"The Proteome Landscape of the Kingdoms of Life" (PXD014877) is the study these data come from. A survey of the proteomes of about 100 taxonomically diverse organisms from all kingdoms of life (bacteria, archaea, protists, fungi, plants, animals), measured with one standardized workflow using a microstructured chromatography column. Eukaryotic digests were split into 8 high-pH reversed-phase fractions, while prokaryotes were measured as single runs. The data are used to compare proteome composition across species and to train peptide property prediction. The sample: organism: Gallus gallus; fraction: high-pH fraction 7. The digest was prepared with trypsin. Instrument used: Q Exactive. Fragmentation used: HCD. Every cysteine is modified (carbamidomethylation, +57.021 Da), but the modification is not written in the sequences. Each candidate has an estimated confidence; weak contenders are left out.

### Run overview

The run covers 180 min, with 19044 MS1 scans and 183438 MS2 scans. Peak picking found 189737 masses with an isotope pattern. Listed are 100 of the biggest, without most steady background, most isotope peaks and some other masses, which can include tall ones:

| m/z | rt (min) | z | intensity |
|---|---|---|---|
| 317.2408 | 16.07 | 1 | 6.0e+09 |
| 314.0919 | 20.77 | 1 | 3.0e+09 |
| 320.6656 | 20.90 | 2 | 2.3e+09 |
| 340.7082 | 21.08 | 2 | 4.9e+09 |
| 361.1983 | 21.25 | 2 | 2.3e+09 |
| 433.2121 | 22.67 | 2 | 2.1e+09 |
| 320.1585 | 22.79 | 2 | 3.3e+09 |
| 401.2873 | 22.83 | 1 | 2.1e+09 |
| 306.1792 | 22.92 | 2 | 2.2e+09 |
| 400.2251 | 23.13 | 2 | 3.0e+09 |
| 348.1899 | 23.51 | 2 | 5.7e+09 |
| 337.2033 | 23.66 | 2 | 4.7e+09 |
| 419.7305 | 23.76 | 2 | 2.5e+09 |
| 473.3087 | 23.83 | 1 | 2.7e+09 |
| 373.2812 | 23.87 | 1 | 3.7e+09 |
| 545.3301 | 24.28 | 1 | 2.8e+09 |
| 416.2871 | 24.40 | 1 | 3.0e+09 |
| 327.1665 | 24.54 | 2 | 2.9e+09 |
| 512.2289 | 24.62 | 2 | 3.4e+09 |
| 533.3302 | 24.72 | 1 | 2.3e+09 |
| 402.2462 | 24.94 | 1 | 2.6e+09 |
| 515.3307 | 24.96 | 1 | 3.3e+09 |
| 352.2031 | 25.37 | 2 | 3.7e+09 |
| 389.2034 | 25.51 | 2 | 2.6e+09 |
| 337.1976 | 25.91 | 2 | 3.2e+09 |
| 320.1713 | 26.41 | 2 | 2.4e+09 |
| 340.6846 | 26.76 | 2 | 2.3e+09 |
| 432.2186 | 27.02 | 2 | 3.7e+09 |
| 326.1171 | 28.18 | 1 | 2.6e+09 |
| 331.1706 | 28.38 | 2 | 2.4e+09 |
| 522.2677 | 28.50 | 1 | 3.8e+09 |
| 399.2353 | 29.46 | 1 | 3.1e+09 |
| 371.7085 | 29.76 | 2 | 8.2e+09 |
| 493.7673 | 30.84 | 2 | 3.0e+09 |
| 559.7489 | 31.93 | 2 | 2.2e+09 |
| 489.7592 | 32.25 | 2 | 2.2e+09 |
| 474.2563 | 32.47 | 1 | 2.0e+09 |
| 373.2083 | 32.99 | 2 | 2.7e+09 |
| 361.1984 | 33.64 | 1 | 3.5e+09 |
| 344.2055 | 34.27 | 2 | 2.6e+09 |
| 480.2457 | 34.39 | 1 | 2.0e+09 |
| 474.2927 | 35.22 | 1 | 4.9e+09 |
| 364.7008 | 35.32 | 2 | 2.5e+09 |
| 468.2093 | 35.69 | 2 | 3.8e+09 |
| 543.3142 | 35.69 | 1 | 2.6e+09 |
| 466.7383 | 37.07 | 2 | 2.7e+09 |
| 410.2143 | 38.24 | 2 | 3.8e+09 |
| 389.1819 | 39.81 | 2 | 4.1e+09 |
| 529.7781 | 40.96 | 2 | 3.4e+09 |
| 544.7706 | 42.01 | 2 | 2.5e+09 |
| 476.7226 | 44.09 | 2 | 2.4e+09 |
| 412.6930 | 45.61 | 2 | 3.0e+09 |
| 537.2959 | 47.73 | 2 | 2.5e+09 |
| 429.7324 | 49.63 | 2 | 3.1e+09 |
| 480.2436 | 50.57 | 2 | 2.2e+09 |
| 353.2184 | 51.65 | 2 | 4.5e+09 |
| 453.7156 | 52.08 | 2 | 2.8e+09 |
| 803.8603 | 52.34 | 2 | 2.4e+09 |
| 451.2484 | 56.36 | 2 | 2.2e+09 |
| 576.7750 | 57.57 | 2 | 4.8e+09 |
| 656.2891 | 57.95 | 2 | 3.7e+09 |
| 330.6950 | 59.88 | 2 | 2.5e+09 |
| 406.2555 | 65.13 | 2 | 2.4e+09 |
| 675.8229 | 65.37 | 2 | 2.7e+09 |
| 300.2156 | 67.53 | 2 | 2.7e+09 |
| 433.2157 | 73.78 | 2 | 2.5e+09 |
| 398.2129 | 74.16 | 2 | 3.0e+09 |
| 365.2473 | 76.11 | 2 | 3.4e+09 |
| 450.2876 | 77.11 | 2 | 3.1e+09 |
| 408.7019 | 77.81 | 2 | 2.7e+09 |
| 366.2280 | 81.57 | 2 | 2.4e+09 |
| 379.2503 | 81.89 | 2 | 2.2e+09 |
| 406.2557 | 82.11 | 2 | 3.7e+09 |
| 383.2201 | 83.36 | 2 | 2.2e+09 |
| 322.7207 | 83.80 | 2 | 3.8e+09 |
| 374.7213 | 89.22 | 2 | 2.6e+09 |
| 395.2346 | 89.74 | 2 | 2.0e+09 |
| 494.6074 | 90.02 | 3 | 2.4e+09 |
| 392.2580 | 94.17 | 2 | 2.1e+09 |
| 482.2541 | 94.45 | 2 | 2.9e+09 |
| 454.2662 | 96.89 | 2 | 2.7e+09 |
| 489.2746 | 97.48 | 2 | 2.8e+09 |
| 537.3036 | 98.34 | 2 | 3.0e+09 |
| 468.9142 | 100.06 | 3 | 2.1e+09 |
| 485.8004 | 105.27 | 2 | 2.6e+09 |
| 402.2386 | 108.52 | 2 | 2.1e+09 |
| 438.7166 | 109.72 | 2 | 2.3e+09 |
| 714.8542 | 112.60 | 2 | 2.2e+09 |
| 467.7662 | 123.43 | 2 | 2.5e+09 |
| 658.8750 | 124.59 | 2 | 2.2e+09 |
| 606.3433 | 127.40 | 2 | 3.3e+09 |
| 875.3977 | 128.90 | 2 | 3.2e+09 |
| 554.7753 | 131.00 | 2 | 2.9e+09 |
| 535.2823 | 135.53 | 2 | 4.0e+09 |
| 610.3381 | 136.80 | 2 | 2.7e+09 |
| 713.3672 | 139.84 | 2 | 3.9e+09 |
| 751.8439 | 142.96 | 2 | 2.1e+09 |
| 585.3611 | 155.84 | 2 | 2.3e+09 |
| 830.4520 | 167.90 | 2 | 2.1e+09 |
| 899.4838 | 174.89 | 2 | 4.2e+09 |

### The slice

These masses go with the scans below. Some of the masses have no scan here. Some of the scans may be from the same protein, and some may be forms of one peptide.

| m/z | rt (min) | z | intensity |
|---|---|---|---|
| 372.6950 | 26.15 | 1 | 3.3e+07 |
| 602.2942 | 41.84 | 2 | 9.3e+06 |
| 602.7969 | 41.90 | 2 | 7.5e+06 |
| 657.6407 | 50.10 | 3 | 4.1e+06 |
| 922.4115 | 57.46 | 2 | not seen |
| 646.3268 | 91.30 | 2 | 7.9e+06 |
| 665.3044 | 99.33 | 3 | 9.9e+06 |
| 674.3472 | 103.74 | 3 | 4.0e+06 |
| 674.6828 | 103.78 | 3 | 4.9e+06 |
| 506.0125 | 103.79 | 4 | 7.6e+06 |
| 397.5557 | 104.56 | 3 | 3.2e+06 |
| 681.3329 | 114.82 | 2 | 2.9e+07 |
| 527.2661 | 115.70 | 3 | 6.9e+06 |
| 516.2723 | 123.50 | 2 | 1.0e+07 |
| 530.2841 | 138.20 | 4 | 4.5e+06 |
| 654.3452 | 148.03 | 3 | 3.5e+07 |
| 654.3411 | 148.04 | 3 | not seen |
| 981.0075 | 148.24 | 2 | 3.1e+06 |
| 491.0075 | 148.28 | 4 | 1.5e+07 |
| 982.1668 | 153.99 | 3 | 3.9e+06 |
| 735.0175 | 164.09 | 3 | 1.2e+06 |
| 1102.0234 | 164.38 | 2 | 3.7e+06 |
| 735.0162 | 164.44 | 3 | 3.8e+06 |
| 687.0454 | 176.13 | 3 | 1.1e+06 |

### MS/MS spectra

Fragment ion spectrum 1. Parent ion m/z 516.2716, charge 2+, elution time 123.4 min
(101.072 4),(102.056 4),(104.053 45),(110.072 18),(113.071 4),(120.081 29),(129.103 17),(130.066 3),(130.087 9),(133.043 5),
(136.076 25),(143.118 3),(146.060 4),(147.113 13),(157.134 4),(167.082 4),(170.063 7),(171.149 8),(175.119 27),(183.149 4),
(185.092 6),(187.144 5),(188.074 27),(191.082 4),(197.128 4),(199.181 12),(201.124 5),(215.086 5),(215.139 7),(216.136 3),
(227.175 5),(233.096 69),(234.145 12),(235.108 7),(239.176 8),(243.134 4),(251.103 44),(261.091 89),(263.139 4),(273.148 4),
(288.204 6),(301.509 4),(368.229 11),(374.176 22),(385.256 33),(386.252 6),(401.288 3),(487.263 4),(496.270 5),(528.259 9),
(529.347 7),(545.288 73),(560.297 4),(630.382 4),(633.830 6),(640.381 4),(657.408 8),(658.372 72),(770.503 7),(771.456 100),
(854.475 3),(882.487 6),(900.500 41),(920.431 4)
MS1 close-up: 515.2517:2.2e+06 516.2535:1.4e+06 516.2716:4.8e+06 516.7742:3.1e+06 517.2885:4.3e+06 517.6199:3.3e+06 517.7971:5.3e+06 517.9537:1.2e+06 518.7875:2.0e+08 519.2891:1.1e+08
Assigned peaks: y1 = 175.12; y2 = 288.20; y3 = 385.26; y4 = 545.29; y4++ = 273.15; y5 = 658.37; y6 = 771.46; y7 = 900.50; b2 = 261.09; b3 = 374.18; b4 = 487.26; y3-NH3 = 368.23; y4-NH3 = 528.26; y7-H2O = 882.49; a2 = 233.10; int(LL-CO) = 199.18; int(EL-CO) = 215.14; int(LL) = 227.18; int(EL) = 243.13; immonium E = 102.06; immonium M = 104.05; immonium C(cam) = 133.04
Candidate sequences:
1. MELLCPLR: 0.99
Source protein: Caspase-8 (CASP18, Q4JQQ0)

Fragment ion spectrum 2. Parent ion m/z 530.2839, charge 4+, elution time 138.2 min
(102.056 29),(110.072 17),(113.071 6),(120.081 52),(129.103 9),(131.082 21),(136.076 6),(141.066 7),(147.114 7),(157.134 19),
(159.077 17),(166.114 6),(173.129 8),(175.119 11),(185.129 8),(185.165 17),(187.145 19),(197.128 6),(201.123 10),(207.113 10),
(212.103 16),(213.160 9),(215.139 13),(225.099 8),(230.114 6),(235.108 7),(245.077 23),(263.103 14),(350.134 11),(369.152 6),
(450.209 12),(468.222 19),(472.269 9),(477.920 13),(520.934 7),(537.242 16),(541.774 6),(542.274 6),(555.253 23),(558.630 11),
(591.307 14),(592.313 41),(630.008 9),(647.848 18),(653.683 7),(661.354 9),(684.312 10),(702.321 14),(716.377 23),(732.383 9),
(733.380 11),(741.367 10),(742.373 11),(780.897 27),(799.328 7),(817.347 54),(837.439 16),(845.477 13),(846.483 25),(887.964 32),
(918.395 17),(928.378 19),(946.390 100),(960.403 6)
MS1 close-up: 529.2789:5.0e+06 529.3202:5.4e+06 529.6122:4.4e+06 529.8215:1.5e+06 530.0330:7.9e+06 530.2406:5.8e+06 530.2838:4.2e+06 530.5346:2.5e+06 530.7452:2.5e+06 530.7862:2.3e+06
Assigned peaks: y1 = 175.12; y2++ = 166.11; y8++ = 541.77; y9++ = 591.31; y10++ = 647.85; y11++ = 716.38; y11+++ = 477.92; y12++ = 780.90; y12+++ = 520.93; y13++ = 837.44; y13+++ = 558.63; y14++ = 887.96; y14+++ = 592.31; y15+++ = 630.01; y16+++ = 653.68; b2 = 159.08; b3 = 230.11; b2-H2O = 141.07; b3-H2O = 212.10; a2 = 131.08; immonium E = 102.06; immonium H = 110.07; y8++ 13C = 542.27
Candidate sequences:
1. ASAITLEHLVHELNEERR at M+1: 0.99
Source protein: Kinesin family member 15 (KIF15, A0A8V0Z5V9)

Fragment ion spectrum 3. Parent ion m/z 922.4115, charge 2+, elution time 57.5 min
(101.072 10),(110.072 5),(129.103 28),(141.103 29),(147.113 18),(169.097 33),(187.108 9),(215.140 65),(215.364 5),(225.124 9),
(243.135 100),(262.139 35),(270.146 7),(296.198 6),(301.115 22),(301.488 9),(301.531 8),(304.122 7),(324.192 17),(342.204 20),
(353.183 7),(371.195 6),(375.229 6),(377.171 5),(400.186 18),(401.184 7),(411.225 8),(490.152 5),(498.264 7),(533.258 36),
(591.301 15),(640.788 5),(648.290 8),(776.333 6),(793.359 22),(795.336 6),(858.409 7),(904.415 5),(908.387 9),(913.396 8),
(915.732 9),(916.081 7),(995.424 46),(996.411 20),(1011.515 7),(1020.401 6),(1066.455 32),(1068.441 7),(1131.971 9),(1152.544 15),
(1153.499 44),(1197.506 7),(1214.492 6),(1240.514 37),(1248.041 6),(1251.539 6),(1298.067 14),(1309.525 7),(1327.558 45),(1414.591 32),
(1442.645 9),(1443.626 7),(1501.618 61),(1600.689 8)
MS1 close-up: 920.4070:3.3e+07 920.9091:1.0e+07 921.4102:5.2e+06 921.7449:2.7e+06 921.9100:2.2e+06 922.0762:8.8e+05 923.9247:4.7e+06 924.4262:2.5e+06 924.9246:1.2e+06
Assigned peaks: y1 = 147.11; y2 = 262.14; y3 = 375.23; y5 = 591.30; y7 = 793.36; y8 = 908.39; y9 = 995.42; y10 = 1066.46; y11 = 1153.50; y12 = 1240.51; y13 = 1327.56; y14 = 1414.59; y15 = 1501.62; y16 = 1600.69; b2 = 243.14; b3 = 342.20; y1-H2O = 129.10; y7-NH3 = 776.33; b2-H2O = 225.12; b3-H2O = 324.19; b4-H2O = 411.23; b5-H2O = 498.26; a2 = 215.14; prec-NH3++ = 913.40; int(VS-H2O) = 169.10; int(VS) = 187.11
Candidate sequences:
1. ELVSSSSSASDSDSEIDK at M+1: 0.99
Source protein: Activated RNA polymerase II transcriptional coactivator p15 (LOC107055444, A0A8V0YF44)

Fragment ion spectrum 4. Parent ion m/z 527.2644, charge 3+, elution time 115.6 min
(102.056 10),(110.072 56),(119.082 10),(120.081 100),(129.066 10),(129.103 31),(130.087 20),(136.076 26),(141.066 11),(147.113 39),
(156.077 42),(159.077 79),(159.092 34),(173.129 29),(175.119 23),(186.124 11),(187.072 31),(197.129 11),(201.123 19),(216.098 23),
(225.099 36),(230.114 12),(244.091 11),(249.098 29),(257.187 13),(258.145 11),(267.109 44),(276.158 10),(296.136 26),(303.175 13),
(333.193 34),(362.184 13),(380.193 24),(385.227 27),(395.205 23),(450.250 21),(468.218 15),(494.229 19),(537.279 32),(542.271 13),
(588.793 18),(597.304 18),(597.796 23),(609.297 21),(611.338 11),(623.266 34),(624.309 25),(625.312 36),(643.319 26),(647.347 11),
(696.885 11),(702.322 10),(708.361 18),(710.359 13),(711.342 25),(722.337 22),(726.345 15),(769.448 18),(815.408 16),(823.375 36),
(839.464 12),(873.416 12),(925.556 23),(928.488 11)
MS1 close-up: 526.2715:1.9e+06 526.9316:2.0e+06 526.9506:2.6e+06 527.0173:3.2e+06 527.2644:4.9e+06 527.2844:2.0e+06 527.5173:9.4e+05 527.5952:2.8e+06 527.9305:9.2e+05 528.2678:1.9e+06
Assigned peaks: y1 = 147.11; y2 = 276.16; y4 = 494.23; y5 = 623.27; y6 = 722.34; y7 = 823.38; b2 = 225.10; b3 = 296.14; b4 = 395.21; b5 = 542.27; b6 = 643.32; y1-H2O = 129.10; y1-NH3 = 130.09; y2-H2O = 258.15; b6-H2O = 625.31; immonium E = 102.06; immonium H = 110.07; immonium F = 120.08
Candidate sequences:
1. SHAVFTITVESMEK at M+1: 0.99
Source protein: Kinesin family member 15 (KIF15, A0A8V0Z5V9)

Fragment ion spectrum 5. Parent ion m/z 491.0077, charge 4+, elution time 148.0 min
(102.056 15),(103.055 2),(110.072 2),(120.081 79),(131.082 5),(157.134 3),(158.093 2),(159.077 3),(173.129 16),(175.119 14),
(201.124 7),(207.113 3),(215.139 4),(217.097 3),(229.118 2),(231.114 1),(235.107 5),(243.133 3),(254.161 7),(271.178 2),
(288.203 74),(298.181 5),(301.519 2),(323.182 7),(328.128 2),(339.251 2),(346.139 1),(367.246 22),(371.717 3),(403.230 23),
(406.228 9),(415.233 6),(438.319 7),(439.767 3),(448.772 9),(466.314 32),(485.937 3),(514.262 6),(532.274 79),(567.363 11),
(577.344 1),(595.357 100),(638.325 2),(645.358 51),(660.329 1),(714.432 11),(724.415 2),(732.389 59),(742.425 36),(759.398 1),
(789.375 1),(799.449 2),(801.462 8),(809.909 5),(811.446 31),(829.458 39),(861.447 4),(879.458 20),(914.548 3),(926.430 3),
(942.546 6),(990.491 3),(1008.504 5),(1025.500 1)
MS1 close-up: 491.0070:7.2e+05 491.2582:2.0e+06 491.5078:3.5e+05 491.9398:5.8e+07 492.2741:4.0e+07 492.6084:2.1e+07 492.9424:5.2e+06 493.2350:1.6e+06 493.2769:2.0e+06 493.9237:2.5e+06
Assigned peaks: y1 = 175.12; y5 = 660.33; y6 = 789.38; y7 = 926.43; y8 = 1025.50; y10++ = 638.33; y12++ = 759.40; y13++ = 809.91; b2 = 159.08; y1-NH3 = 158.09; a2 = 131.08; immonium E = 102.06; immonium H = 110.07
Candidate sequences:
1. ASAITLEHLVHELNEER: 0.90
Source protein: Kinesin family member 15 (KIF15, A0A8V0Z5V9)

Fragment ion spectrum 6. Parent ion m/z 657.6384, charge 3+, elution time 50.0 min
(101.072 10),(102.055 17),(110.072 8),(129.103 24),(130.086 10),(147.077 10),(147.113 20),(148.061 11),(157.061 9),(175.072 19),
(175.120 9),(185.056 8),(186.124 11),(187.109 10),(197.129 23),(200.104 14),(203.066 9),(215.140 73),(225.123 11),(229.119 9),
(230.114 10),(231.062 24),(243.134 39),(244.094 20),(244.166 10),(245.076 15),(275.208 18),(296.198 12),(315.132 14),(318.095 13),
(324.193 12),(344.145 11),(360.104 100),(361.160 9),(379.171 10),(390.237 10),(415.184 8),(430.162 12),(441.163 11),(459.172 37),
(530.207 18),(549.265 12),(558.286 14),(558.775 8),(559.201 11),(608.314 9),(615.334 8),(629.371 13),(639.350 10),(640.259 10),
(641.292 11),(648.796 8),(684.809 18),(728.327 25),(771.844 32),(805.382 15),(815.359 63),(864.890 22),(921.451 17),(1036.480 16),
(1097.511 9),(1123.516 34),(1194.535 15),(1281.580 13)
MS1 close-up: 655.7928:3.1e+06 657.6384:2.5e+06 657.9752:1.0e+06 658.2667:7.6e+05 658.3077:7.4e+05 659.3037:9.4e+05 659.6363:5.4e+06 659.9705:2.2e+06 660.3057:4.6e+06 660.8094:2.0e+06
Assigned peaks: y1 = 147.11; y2 = 275.21; y3 = 390.24; y8 = 921.45; y9 = 1036.48; y10 = 1123.52; y11 = 1194.54; y12 = 1281.58; y12++ = 641.29; y13++ = 684.81; y14++ = 728.33; y15++ = 771.84; y16++ = 815.36; y17++ = 864.89; b2 = 243.13; y1-H2O = 129.10; y1-NH3 = 130.09; y3-NH3++ = 187.11; y5-NH3 = 615.33; b2-H2O = 225.12; b3-H2O = 324.19; a1 = 102.06; a2 = 215.14; int(SS-CO) = 147.08; int(SS-H2O) = 157.06; int(SS) = 175.07; int(SD-H2O) = 185.06; int(SD) = 203.07; int(ID) = 229.12; int(DSD) = 318.10
Candidate sequences:
1. ELVSSSSSASDSDSEIDKK: 0.99
Source protein: Activated RNA polymerase II transcriptional coactivator p15 (LOC107055444, A0A8V0YF44)

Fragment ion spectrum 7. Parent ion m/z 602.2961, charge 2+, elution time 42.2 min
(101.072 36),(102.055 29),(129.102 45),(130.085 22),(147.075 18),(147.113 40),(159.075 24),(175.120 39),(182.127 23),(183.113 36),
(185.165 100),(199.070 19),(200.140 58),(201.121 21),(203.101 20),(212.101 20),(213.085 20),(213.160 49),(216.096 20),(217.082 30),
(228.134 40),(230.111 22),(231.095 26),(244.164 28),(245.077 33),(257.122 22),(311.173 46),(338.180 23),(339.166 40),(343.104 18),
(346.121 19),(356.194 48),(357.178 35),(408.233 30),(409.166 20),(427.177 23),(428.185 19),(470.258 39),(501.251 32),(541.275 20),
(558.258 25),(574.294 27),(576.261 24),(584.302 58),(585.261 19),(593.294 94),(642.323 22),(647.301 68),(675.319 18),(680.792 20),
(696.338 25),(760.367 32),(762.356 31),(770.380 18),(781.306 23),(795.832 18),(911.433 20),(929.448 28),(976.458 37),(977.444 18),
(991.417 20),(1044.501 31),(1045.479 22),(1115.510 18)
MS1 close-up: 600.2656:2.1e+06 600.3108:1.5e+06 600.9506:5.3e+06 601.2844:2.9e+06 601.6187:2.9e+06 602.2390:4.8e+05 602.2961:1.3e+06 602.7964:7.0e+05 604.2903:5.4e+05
Assigned peaks: y1 = 147.11; y5 = 576.26; y6 = 647.30; y9 = 976.46; b2 = 228.13; y1-H2O = 129.10; y1-NH3 = 130.09; a1 = 101.07; a2 = 200.14; prec-H2O++ = 593.29; immonium E = 102.06
Candidate sequences:
1. QVDTLAEENGK: 0.70
2. other: 0.30
Source protein: Kinesin family member 15 (KIF15, A0A8V0Z5V9), if the peptide is right

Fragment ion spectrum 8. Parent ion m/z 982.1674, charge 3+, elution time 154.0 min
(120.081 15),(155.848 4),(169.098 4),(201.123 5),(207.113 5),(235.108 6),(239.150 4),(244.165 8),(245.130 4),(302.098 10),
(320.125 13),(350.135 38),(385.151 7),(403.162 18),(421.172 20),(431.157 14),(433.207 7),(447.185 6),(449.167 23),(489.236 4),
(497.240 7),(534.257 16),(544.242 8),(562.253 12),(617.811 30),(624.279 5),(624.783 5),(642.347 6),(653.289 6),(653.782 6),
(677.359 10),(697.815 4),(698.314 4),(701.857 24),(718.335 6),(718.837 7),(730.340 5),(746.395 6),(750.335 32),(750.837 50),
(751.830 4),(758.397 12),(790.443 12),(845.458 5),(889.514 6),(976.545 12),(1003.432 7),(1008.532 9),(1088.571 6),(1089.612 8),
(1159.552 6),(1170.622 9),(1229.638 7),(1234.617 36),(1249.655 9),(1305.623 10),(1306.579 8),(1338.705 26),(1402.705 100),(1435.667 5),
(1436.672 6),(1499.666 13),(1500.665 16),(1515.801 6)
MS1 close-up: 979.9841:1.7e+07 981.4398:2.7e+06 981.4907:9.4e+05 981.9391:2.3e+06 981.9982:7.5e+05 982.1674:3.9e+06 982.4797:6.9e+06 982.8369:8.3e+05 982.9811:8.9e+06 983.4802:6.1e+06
Assigned peaks: y6 = 677.36; y7 = 790.44; y8 = 889.51; y9 = 976.55; y10 = 1089.61; y11 = 1249.66; b10 = 1008.53; b2-NH3 = 239.15; b2-NH3++ = 120.08
Candidate sequences:
1. VRPPSEGTALTDGDQGLCLSVLSSNTIR at M+1: 0.90
Source protein: Kinesin family member 15 (KIF15, A0A8V0Z5V9)

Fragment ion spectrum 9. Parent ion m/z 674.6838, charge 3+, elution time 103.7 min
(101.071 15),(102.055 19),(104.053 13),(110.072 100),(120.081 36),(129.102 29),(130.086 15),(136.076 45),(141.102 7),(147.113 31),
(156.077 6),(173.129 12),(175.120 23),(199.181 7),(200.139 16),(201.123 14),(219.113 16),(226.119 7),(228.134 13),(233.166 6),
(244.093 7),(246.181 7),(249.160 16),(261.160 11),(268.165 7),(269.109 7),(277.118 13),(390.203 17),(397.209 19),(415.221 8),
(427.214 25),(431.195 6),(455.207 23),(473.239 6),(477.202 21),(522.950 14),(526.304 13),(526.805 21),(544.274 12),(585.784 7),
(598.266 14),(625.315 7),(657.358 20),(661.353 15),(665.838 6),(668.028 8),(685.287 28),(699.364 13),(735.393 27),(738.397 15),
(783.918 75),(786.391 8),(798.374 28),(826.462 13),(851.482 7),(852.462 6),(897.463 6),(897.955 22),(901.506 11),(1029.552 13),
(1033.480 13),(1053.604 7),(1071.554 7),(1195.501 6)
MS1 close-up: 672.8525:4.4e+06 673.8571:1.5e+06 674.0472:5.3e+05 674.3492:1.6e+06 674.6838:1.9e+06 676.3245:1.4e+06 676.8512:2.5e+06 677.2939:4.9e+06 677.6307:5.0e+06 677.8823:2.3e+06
Assigned peaks: y1 = 147.11; y3 = 397.21; y5 = 625.32; y6 = 738.40; y7 = 851.48; y14++ = 735.39; y15++ = 783.92; y16++ = 852.46; b4 = 455.21; b11 = 1033.48; b12++ = 585.78; y1-H2O = 129.10; y1-NH3 = 130.09; a4 = 427.21; immonium Q = 101.07; immonium E = 102.06; immonium M = 104.05; immonium H = 110.07; immonium Y = 136.08
Candidate sequences:
1. VSMHPPGQGAAHLLVESYK at M+1: 0.99
Source protein: Caspase-8 (CASP18, Q4JQQ0)

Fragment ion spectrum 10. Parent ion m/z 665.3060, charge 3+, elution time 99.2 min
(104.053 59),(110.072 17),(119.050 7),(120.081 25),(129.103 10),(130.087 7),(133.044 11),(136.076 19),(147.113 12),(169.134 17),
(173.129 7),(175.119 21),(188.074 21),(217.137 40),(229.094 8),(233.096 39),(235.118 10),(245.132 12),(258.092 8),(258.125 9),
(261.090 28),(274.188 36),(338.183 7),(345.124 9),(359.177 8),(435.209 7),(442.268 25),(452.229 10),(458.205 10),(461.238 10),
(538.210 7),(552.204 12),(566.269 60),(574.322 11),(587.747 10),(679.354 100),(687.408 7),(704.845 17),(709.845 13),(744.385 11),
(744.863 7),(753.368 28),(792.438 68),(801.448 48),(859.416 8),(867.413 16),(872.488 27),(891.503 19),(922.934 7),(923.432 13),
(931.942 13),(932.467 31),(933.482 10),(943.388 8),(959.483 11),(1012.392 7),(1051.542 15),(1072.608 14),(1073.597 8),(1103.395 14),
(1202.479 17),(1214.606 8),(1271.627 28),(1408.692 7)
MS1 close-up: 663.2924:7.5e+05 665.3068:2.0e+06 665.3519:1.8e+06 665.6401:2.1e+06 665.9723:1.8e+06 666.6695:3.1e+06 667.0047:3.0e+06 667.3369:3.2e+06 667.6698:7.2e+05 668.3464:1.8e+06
Assigned peaks: y1 = 175.12; y2 = 338.18; y3 = 452.23; y4 = 566.27; y5 = 679.35; y6 = 792.44; y7 = 891.50; y8 = 1051.54; y9 = 1214.61; y10 = 1271.63; y11 = 1408.69; y11++ = 704.85; y12++ = 753.37; y14++ = 867.41; y15++ = 931.94; b2 = 261.09; b8 = 943.39; b9 = 1103.40; b9++ = 552.20; b10 = 1202.48; y12-NH3++ = 744.86; y15-H2O++ = 922.93; y15-NH3++ = 923.43; a2 = 233.10; int(NN) = 229.09; int(PH) = 235.12; immonium M = 104.05; immonium H = 110.07; immonium C(cam) = 133.04; immonium Y = 136.08
Candidate sequences:
1. MENNPHGYCVILNNYR: 0.99
Source protein: Caspase-8 (CASP18, Q4JQQ0)

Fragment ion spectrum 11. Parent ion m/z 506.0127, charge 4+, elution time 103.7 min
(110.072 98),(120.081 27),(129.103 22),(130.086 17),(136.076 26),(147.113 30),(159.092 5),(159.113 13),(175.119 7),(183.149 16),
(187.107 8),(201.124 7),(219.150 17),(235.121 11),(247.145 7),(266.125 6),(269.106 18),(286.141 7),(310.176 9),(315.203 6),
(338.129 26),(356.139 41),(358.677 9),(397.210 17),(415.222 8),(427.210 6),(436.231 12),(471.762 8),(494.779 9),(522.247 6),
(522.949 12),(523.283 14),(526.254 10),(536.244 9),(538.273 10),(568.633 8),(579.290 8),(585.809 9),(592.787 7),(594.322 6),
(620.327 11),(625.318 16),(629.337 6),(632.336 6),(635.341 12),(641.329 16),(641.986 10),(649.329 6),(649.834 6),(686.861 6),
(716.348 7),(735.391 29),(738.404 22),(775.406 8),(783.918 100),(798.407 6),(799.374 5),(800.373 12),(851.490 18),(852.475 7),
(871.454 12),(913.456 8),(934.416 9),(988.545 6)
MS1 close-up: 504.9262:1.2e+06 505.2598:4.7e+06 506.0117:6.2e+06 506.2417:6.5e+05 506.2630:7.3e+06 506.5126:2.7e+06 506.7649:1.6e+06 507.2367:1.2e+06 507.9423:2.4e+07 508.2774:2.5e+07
Assigned peaks: y1 = 147.11; y2 = 310.18; y3 = 397.21; y4 = 526.25; y5 = 625.32; y6 = 738.40; y7 = 851.49; y8 = 988.55; y8++ = 494.78; y11++ = 594.32; y13++ = 686.86; y14++ = 735.39; y15++ = 783.92; y15+++ = 522.95; y16+++ = 568.63; y18+++ = 641.33; b2 = 187.11; y1-H2O = 129.10; y1-NH3 = 130.09; y11-NH3++ = 585.81; y12-NH3++ = 649.83; y15-NH3++ = 775.41; a2 = 159.11; int(HP) = 235.12; int(MH) = 269.11; int(SMH-H2O) = 338.13; int(SMH) = 356.14; immonium H = 110.07; immonium Y = 136.08; y15+++ 13C = 523.28
Candidate sequences:
1. VSMHPPGQGAAHLLVESYK: 0.99
Source protein: Caspase-8 (CASP18, Q4JQQ0)

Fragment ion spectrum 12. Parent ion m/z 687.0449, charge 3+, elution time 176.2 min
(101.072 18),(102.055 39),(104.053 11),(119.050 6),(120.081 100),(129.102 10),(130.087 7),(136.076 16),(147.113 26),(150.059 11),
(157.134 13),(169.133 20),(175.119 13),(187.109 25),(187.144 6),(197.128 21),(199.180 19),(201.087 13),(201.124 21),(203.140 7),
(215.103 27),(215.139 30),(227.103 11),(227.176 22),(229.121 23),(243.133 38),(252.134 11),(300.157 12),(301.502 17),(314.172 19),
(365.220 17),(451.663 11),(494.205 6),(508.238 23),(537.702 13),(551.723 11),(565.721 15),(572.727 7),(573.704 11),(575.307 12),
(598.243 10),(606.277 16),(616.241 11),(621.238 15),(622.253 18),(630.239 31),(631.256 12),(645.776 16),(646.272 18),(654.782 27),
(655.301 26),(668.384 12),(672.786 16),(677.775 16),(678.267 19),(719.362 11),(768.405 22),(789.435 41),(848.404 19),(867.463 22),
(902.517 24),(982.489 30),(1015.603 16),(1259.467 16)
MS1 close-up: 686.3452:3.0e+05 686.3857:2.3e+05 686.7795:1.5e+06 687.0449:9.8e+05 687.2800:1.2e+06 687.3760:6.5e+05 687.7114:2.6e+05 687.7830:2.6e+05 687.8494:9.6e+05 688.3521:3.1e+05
Assigned peaks: y1 = 147.11; y5 = 575.31; y7 = 789.44; y8 = 902.52; y9 = 1015.60; b2 = 243.13; b5 = 606.28; b6 = 719.36; b7 = 848.40; y1-H2O = 129.10; y1-NH3 = 130.09; a2 = 215.14; int(DAI) = 300.16; int(EAL) = 314.17; immonium E = 102.06; immonium Y = 136.08
Candidate sequences:
1. IEYEALEPVILTIEDAIK: 0.99
Source protein: aldehyde oxidase (M1ZMR1)

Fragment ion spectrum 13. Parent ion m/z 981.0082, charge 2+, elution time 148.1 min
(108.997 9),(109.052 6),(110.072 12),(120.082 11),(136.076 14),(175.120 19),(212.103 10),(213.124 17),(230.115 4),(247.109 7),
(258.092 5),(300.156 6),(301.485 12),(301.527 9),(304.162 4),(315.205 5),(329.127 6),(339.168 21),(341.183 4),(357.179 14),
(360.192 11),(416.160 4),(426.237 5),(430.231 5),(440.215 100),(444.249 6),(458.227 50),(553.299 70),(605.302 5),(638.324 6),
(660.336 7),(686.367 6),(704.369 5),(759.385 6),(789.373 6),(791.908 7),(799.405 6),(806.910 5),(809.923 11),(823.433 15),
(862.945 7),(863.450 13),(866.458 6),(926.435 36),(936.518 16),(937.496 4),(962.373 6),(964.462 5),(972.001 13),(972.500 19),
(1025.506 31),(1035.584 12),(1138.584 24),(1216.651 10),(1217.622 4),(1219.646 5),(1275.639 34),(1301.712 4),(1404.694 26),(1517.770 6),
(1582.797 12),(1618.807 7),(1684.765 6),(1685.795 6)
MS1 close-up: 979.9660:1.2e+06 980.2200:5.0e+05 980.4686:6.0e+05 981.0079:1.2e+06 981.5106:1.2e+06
The same neutral mass as scan 5, in a different charge state and at about the same time. Shared peaks include that scan's y1, y5, y6, y7, y8, y10++, y12++ and y13++.
Assigned peaks: y1 = 175.12; y2 = 304.16; y5 = 660.34; y6 = 789.37; y7 = 926.44; y8 = 1025.51; y9 = 1138.58; y10 = 1275.64; y10++ = 638.32; y11 = 1404.69; y12 = 1517.77; y12++ = 759.39; y13 = 1618.81; y13++ = 809.92; y14++ = 866.46; b3 = 230.12; b5 = 444.25; b7 = 686.37; b8 = 823.43; b9 = 936.52; b10 = 1035.58; b3-H2O = 212.10; b5-H2O = 426.24; prec-H2O++ = 972.00; prec-NH3++ = 972.50; int(ELN-H2O) = 339.17; int(ELN) = 357.18; immonium H = 110.07
Candidate sequences:
1. ASAITLEHLVHELNEER: 0.99
Source protein: Kinesin family member 15 (KIF15, A0A8V0Z5V9)

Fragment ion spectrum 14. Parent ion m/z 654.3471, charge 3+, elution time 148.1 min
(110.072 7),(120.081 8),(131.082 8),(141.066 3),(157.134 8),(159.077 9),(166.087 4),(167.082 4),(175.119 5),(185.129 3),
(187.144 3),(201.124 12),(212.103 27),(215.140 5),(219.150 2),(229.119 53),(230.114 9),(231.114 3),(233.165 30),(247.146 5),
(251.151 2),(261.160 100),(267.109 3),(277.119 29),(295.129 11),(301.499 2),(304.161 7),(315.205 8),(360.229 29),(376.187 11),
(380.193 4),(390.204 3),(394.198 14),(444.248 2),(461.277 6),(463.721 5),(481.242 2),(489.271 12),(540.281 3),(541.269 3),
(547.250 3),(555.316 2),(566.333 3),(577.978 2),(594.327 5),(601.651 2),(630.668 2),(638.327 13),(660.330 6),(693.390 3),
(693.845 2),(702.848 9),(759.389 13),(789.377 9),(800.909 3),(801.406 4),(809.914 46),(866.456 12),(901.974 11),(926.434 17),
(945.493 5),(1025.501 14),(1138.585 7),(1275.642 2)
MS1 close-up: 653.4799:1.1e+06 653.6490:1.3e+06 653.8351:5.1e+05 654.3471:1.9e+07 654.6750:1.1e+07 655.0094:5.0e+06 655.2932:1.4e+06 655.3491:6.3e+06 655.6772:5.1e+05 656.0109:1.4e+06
The same neutral mass as scan 13, at another charge and at about the same time. Shared peaks include that scan's y7, y8, y9, y10, y10++, y12++, y13++ and y14++.
Assigned peaks: y1 = 175.12; y2 = 304.16; y4 = 547.25; y5 = 660.33; y6 = 789.38; y7 = 926.43; y7++ = 463.72; y8 = 1025.50; y9 = 1138.59; y10 = 1275.64; y10++ = 638.33; y11++ = 702.85; y12++ = 759.39; y13++ = 809.91; y14++ = 866.46; y15++ = 901.97; y15+++ = 601.65; y16++ = 945.49; b2 = 159.08; b3 = 230.11; b5 = 444.25; y11-H2O++ = 693.85; y13-H2O++ = 800.91; y13-NH3++ = 801.41; b2-H2O = 141.07; b3-H2O = 212.10; a2 = 131.08; int(LEH) = 380.19; int(TLEH) = 481.24; immonium H = 110.07
Candidate sequences:
1. ASAITLEHLVHELNEER: 0.90
Source protein: Kinesin family member 15 (KIF15, A0A8V0Z5V9)

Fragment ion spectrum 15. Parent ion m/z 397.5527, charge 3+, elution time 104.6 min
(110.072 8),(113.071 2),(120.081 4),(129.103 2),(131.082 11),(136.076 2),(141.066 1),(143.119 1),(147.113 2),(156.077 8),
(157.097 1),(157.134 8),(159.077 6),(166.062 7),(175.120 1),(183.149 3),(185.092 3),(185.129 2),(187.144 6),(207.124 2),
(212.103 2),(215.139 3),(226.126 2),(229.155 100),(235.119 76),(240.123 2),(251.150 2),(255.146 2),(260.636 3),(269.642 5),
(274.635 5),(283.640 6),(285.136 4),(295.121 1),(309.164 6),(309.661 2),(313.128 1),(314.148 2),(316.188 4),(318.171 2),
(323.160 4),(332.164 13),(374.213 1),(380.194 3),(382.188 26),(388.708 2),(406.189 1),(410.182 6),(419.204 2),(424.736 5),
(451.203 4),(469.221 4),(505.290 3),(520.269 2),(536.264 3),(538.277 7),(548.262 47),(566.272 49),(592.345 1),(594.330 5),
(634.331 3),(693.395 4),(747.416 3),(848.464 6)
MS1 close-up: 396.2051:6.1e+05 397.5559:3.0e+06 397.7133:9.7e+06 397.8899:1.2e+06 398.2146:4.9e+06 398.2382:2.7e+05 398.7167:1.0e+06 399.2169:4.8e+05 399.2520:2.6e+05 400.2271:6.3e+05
Relative to scan 5, the neutral mass is about 770.37 Da lighter. Recurring here: that scan's b2. Shifted by that mass, divided by the ion's charge: scan 5's y12++ to 374.21 (y6++ here), y13++ to 424.74 (y7++ here).
Assigned peaks: y1 = 156.08; y2 = 255.15; y4 = 505.29; y5 = 634.33; y6 = 747.42; y6++ = 374.21; y7 = 848.46; y7++ = 424.74; b2 = 159.08; b2-H2O = 141.07; b3-H2O = 212.10; a2 = 131.08; immonium H = 110.07
Candidate sequences:
1. ASAITLEHLVH: 0.85
2. other: 0.15
Source protein: Kinesin family member 15 (KIF15, A0A8V0Z5V9)

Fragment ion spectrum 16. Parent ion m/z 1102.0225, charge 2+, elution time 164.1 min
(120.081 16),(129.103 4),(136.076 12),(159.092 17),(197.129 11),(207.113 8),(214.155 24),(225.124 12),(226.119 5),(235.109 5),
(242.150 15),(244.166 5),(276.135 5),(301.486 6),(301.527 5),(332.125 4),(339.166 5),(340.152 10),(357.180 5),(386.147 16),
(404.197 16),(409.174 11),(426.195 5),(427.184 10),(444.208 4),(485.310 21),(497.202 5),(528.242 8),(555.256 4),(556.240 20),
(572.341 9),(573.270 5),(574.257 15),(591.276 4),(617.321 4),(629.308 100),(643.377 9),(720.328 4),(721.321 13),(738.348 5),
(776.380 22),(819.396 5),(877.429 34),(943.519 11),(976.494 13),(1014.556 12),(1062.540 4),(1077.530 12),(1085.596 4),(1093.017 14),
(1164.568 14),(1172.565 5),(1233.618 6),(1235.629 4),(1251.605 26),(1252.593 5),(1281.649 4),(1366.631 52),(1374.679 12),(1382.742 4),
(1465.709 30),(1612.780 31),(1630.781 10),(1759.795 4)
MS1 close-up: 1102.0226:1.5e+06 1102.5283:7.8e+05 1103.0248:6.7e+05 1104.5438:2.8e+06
Assigned peaks: y2 = 244.17; y3 = 404.20; y5 = 629.31; y6 = 776.38; y7 = 877.43; y8 = 976.49; y9 = 1077.53; y10 = 1164.57; y11 = 1251.61; y12 = 1366.63; y13 = 1465.71; y14 = 1612.78; b2 = 242.15; b3 = 357.18; b4 = 444.21; b5 = 591.28; b6 = 738.35; y1-H2O = 129.10; b2-NH3 = 225.12; b3-H2O = 339.17; b3-NH3 = 340.15; b4-H2O = 426.20; b4-NH3 = 427.18; b5-H2O = 573.27; b5-NH3 = 574.26; b6-H2O = 720.33; b6-NH3 = 721.32; b7-H2O = 819.40; a2 = 214.16; prec-H2O++ = 1093.02; int(SF-CO) = 207.11; int(PQ) = 226.12; int(SF) = 235.11; int(PQC) = 386.15; int(DSFF) = 497.20; immonium F = 120.08
Candidate sequences:
1. QIDSFFVDSSTVTFPQCPK: 0.99
Source protein: Kinesin family member 15 (KIF15, A0A8V0Z5V9)

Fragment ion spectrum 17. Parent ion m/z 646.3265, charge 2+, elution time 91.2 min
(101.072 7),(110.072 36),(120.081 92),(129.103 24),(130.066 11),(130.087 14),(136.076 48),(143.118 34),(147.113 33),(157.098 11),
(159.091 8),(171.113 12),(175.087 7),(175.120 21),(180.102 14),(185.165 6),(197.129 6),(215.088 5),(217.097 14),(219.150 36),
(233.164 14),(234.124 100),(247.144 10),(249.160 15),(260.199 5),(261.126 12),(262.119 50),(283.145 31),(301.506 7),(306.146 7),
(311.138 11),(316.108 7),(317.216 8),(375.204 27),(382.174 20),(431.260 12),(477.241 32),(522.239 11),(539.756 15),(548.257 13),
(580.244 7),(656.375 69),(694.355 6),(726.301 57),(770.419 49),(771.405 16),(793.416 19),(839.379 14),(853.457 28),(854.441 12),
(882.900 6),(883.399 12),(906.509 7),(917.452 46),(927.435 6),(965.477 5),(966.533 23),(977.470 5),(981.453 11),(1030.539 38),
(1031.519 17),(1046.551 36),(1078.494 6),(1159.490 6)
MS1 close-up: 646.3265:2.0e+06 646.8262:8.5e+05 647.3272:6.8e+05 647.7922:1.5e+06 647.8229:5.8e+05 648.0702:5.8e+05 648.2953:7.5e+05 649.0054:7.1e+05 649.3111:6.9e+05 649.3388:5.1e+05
Assigned peaks: y1 = 147.11; y2 = 260.20; y3 = 317.22; y4 = 431.26; y6 = 656.38; y7 = 770.42; y8 = 917.45; y9 = 1030.54; b2 = 262.12; b3 = 375.20; b4 = 522.24; y1-H2O = 129.10; y1-NH3 = 130.09; y8-CH4SO = 853.46; y9-CH4SO = 966.53; a2 = 234.12; int(GL-CO) = 143.12; int(GL) = 171.11; int(LM[+15.9949]) = 261.13; immonium Q = 101.07; immonium F = 120.08
Candidate sequences:
1. NFLM[+15.9949]NPQNGLK: 0.99
Source protein: Ubiquitin-like domain-containing CTD phosphatase 1 (UBLCP1, Q5ZJJ8)

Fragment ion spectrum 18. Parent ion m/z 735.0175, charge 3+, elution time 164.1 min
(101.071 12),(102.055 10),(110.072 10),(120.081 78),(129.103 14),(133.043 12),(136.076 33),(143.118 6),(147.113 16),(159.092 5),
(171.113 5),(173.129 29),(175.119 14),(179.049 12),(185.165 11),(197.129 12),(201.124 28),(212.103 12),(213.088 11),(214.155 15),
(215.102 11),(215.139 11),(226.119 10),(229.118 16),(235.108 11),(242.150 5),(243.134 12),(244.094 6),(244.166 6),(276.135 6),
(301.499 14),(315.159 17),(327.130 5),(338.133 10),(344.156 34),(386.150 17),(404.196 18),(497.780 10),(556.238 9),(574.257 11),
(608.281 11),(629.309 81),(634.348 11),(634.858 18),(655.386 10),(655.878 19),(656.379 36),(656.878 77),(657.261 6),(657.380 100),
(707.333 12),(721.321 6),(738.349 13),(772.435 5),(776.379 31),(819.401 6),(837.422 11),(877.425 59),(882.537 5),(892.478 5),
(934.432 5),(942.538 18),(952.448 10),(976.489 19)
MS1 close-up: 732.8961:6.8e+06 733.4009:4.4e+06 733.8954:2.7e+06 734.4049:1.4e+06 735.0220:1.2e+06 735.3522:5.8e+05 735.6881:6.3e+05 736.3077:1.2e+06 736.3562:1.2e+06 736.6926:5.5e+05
Same neutral mass as scan 16, at another charge and at about the same time. The peaks in common include scan 16's b2, b6, y2, y3, y5, y6, y7 and y8.
Assigned peaks: y1 = 147.11; y2 = 244.17; y3 = 404.20; y5 = 629.31; y5++ = 315.16; y6 = 776.38; y7 = 877.43; y8 = 976.49; b2 = 242.15; b6 = 738.35; b7 = 837.42; b8 = 952.45; y1-H2O = 129.10; b5-NH3 = 574.26; b6-NH3 = 721.32; b7-H2O = 819.40; b8-H2O = 934.43; a1 = 101.07; a2 = 214.16; int(PQC) = 386.15; immonium F = 120.08; immonium C(cam) = 133.04
Candidate sequences:
1. QIDSFFVDSSTVTFPQCPK: 0.99
Source protein: Kinesin family member 15 (KIF15, A0A8V0Z5V9)

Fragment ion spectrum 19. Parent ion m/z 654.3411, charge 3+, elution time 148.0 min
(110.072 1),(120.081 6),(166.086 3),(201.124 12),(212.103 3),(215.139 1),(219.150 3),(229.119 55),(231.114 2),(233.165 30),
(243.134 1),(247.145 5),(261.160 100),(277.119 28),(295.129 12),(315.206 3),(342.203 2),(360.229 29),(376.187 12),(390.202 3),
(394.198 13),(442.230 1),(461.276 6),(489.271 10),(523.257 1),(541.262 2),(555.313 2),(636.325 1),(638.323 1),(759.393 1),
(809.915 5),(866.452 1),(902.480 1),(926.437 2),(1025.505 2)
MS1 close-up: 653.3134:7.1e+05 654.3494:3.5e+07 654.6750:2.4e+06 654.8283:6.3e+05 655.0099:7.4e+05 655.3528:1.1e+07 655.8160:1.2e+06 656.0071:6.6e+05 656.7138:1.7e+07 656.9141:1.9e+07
The same neutral mass as scan 5, at another charge and at about the same time. Shared peaks include that scan's y7, y8, y10++, y12++ and y13++.
Assigned peaks: y7 = 926.44; y8 = 1025.51; y10++ = 638.32; y12++ = 759.39; y13++ = 809.92; y14++ = 866.45; b3-H2O = 212.10; immonium H = 110.07
Candidate sequences:
1. ASAITLEHLVHELNEER: 0.90
Source protein: Kinesin family member 15 (KIF15, A0A8V0Z5V9)

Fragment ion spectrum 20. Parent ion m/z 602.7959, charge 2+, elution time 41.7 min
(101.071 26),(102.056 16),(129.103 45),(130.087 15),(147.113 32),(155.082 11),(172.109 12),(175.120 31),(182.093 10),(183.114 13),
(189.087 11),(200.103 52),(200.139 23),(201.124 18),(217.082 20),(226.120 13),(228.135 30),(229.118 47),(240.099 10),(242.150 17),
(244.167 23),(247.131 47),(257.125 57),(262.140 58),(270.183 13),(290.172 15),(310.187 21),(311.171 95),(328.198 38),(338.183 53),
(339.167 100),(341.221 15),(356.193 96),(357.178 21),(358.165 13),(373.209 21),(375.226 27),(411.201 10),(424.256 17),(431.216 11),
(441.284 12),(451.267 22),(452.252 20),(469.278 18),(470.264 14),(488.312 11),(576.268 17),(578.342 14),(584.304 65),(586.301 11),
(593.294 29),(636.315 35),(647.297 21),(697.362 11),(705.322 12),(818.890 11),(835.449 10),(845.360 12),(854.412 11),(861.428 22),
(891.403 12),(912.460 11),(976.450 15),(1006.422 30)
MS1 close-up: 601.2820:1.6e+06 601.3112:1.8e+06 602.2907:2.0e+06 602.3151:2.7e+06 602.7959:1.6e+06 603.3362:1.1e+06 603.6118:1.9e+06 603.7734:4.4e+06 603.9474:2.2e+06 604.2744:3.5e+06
Assigned peaks: y1 = 147.11; y5 = 576.27; y6 = 647.30; y8 = 861.43; y8++ = 431.22; y9 = 976.45; b2 = 228.14; y1-H2O = 129.10; y1-NH3 = 130.09; a1 = 101.07; a2 = 200.14; prec-H2O++ = 593.29; immonium E = 102.06
Candidate sequences:
1. QVDTLAEENGK at M+1: 0.55
2. other: 0.45
Source protein: Kinesin family member 15 (KIF15, A0A8V0Z5V9), if the peptide is right

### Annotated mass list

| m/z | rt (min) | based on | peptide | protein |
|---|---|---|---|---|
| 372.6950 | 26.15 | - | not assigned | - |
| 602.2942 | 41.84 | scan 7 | QVDTLAEENGK (uncertain) | KIF15, if the peptide is right |
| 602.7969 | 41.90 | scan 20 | QVDTLAEENGK at M+1 (uncertain) | KIF15, if the peptide is right |
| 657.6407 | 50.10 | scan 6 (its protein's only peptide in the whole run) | ELVSSSSSASDSDSEIDKK | Activated RNA polymerase II transcriptional coactivator p15 (A0A8V0YF44) (rests on one peptide) |
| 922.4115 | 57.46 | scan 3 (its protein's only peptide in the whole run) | ELVSSSSSASDSDSEIDK at M+1 | Activated RNA polymerase II transcriptional coactivator p15 (A0A8V0YF44) (rests on one peptide) |
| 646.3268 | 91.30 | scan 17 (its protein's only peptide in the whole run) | NFLM[+15.9949]NPQNGLK | UBLCP1 (rests on one peptide) |
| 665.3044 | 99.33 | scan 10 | MENNPHGYCVILNNYR | CASP18 |
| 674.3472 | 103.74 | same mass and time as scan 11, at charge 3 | VSMHPPGQGAAHLLVESYK | CASP18 |
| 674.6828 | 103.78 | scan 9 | VSMHPPGQGAAHLLVESYK at M+1 | CASP18 |
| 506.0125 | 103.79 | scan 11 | VSMHPPGQGAAHLLVESYK | CASP18 |
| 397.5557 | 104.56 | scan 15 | ASAITLEHLVH | KIF15 |
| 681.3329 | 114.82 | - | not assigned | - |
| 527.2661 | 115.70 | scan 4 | SHAVFTITVESMEK at M+1 | KIF15 |
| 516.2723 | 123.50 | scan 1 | MELLCPLR | CASP18 |
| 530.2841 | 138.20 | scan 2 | ASAITLEHLVHELNEERR at M+1 | KIF15 |
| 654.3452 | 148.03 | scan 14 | ASAITLEHLVHELNEER | KIF15 |
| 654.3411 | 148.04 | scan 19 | ASAITLEHLVHELNEER | KIF15 |
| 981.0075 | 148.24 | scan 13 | ASAITLEHLVHELNEER | KIF15 |
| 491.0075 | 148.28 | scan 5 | ASAITLEHLVHELNEER | KIF15 |
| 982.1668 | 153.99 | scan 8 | VRPPSEGTALTDGDQGLCLSVLSSNTIR at M+1 | KIF15 |
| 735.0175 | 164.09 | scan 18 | QIDSFFVDSSTVTFPQCPK | KIF15 |
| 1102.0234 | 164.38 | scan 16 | QIDSFFVDSSTVTFPQCPK | KIF15 |
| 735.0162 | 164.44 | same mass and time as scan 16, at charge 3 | QIDSFFVDSSTVTFPQCPK | KIF15 |
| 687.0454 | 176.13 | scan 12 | IEYEALEPVILTIEDAIK | aldehyde oxidase (M1ZMR1) |

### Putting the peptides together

- Scans 1, 9, 10 and 11: 3 peptides of Caspase-8 (CASP18, Q4JQQ0). These scans cover residues 199-233 and 406-413 of its 464 residues.
- Scans 2, 4, 5, 8, 13, 14, 15, 16, 18 and 19: 6 peptides of Kinesin family member 15 (KIF15, A0A8V0Z5V9). These scans cover residues 36-63, 239-252, 1136-1154 and 1179-1196 of its 1406 residues. Scans 7 and 20 may belong here too.
- Scans 3 and 6: 2 peptides of Activated RNA polymerase II transcriptional coactivator p15 (LOC107055444, A0A8V0YF44). These scans cover residues 15-33 of its 135 residues.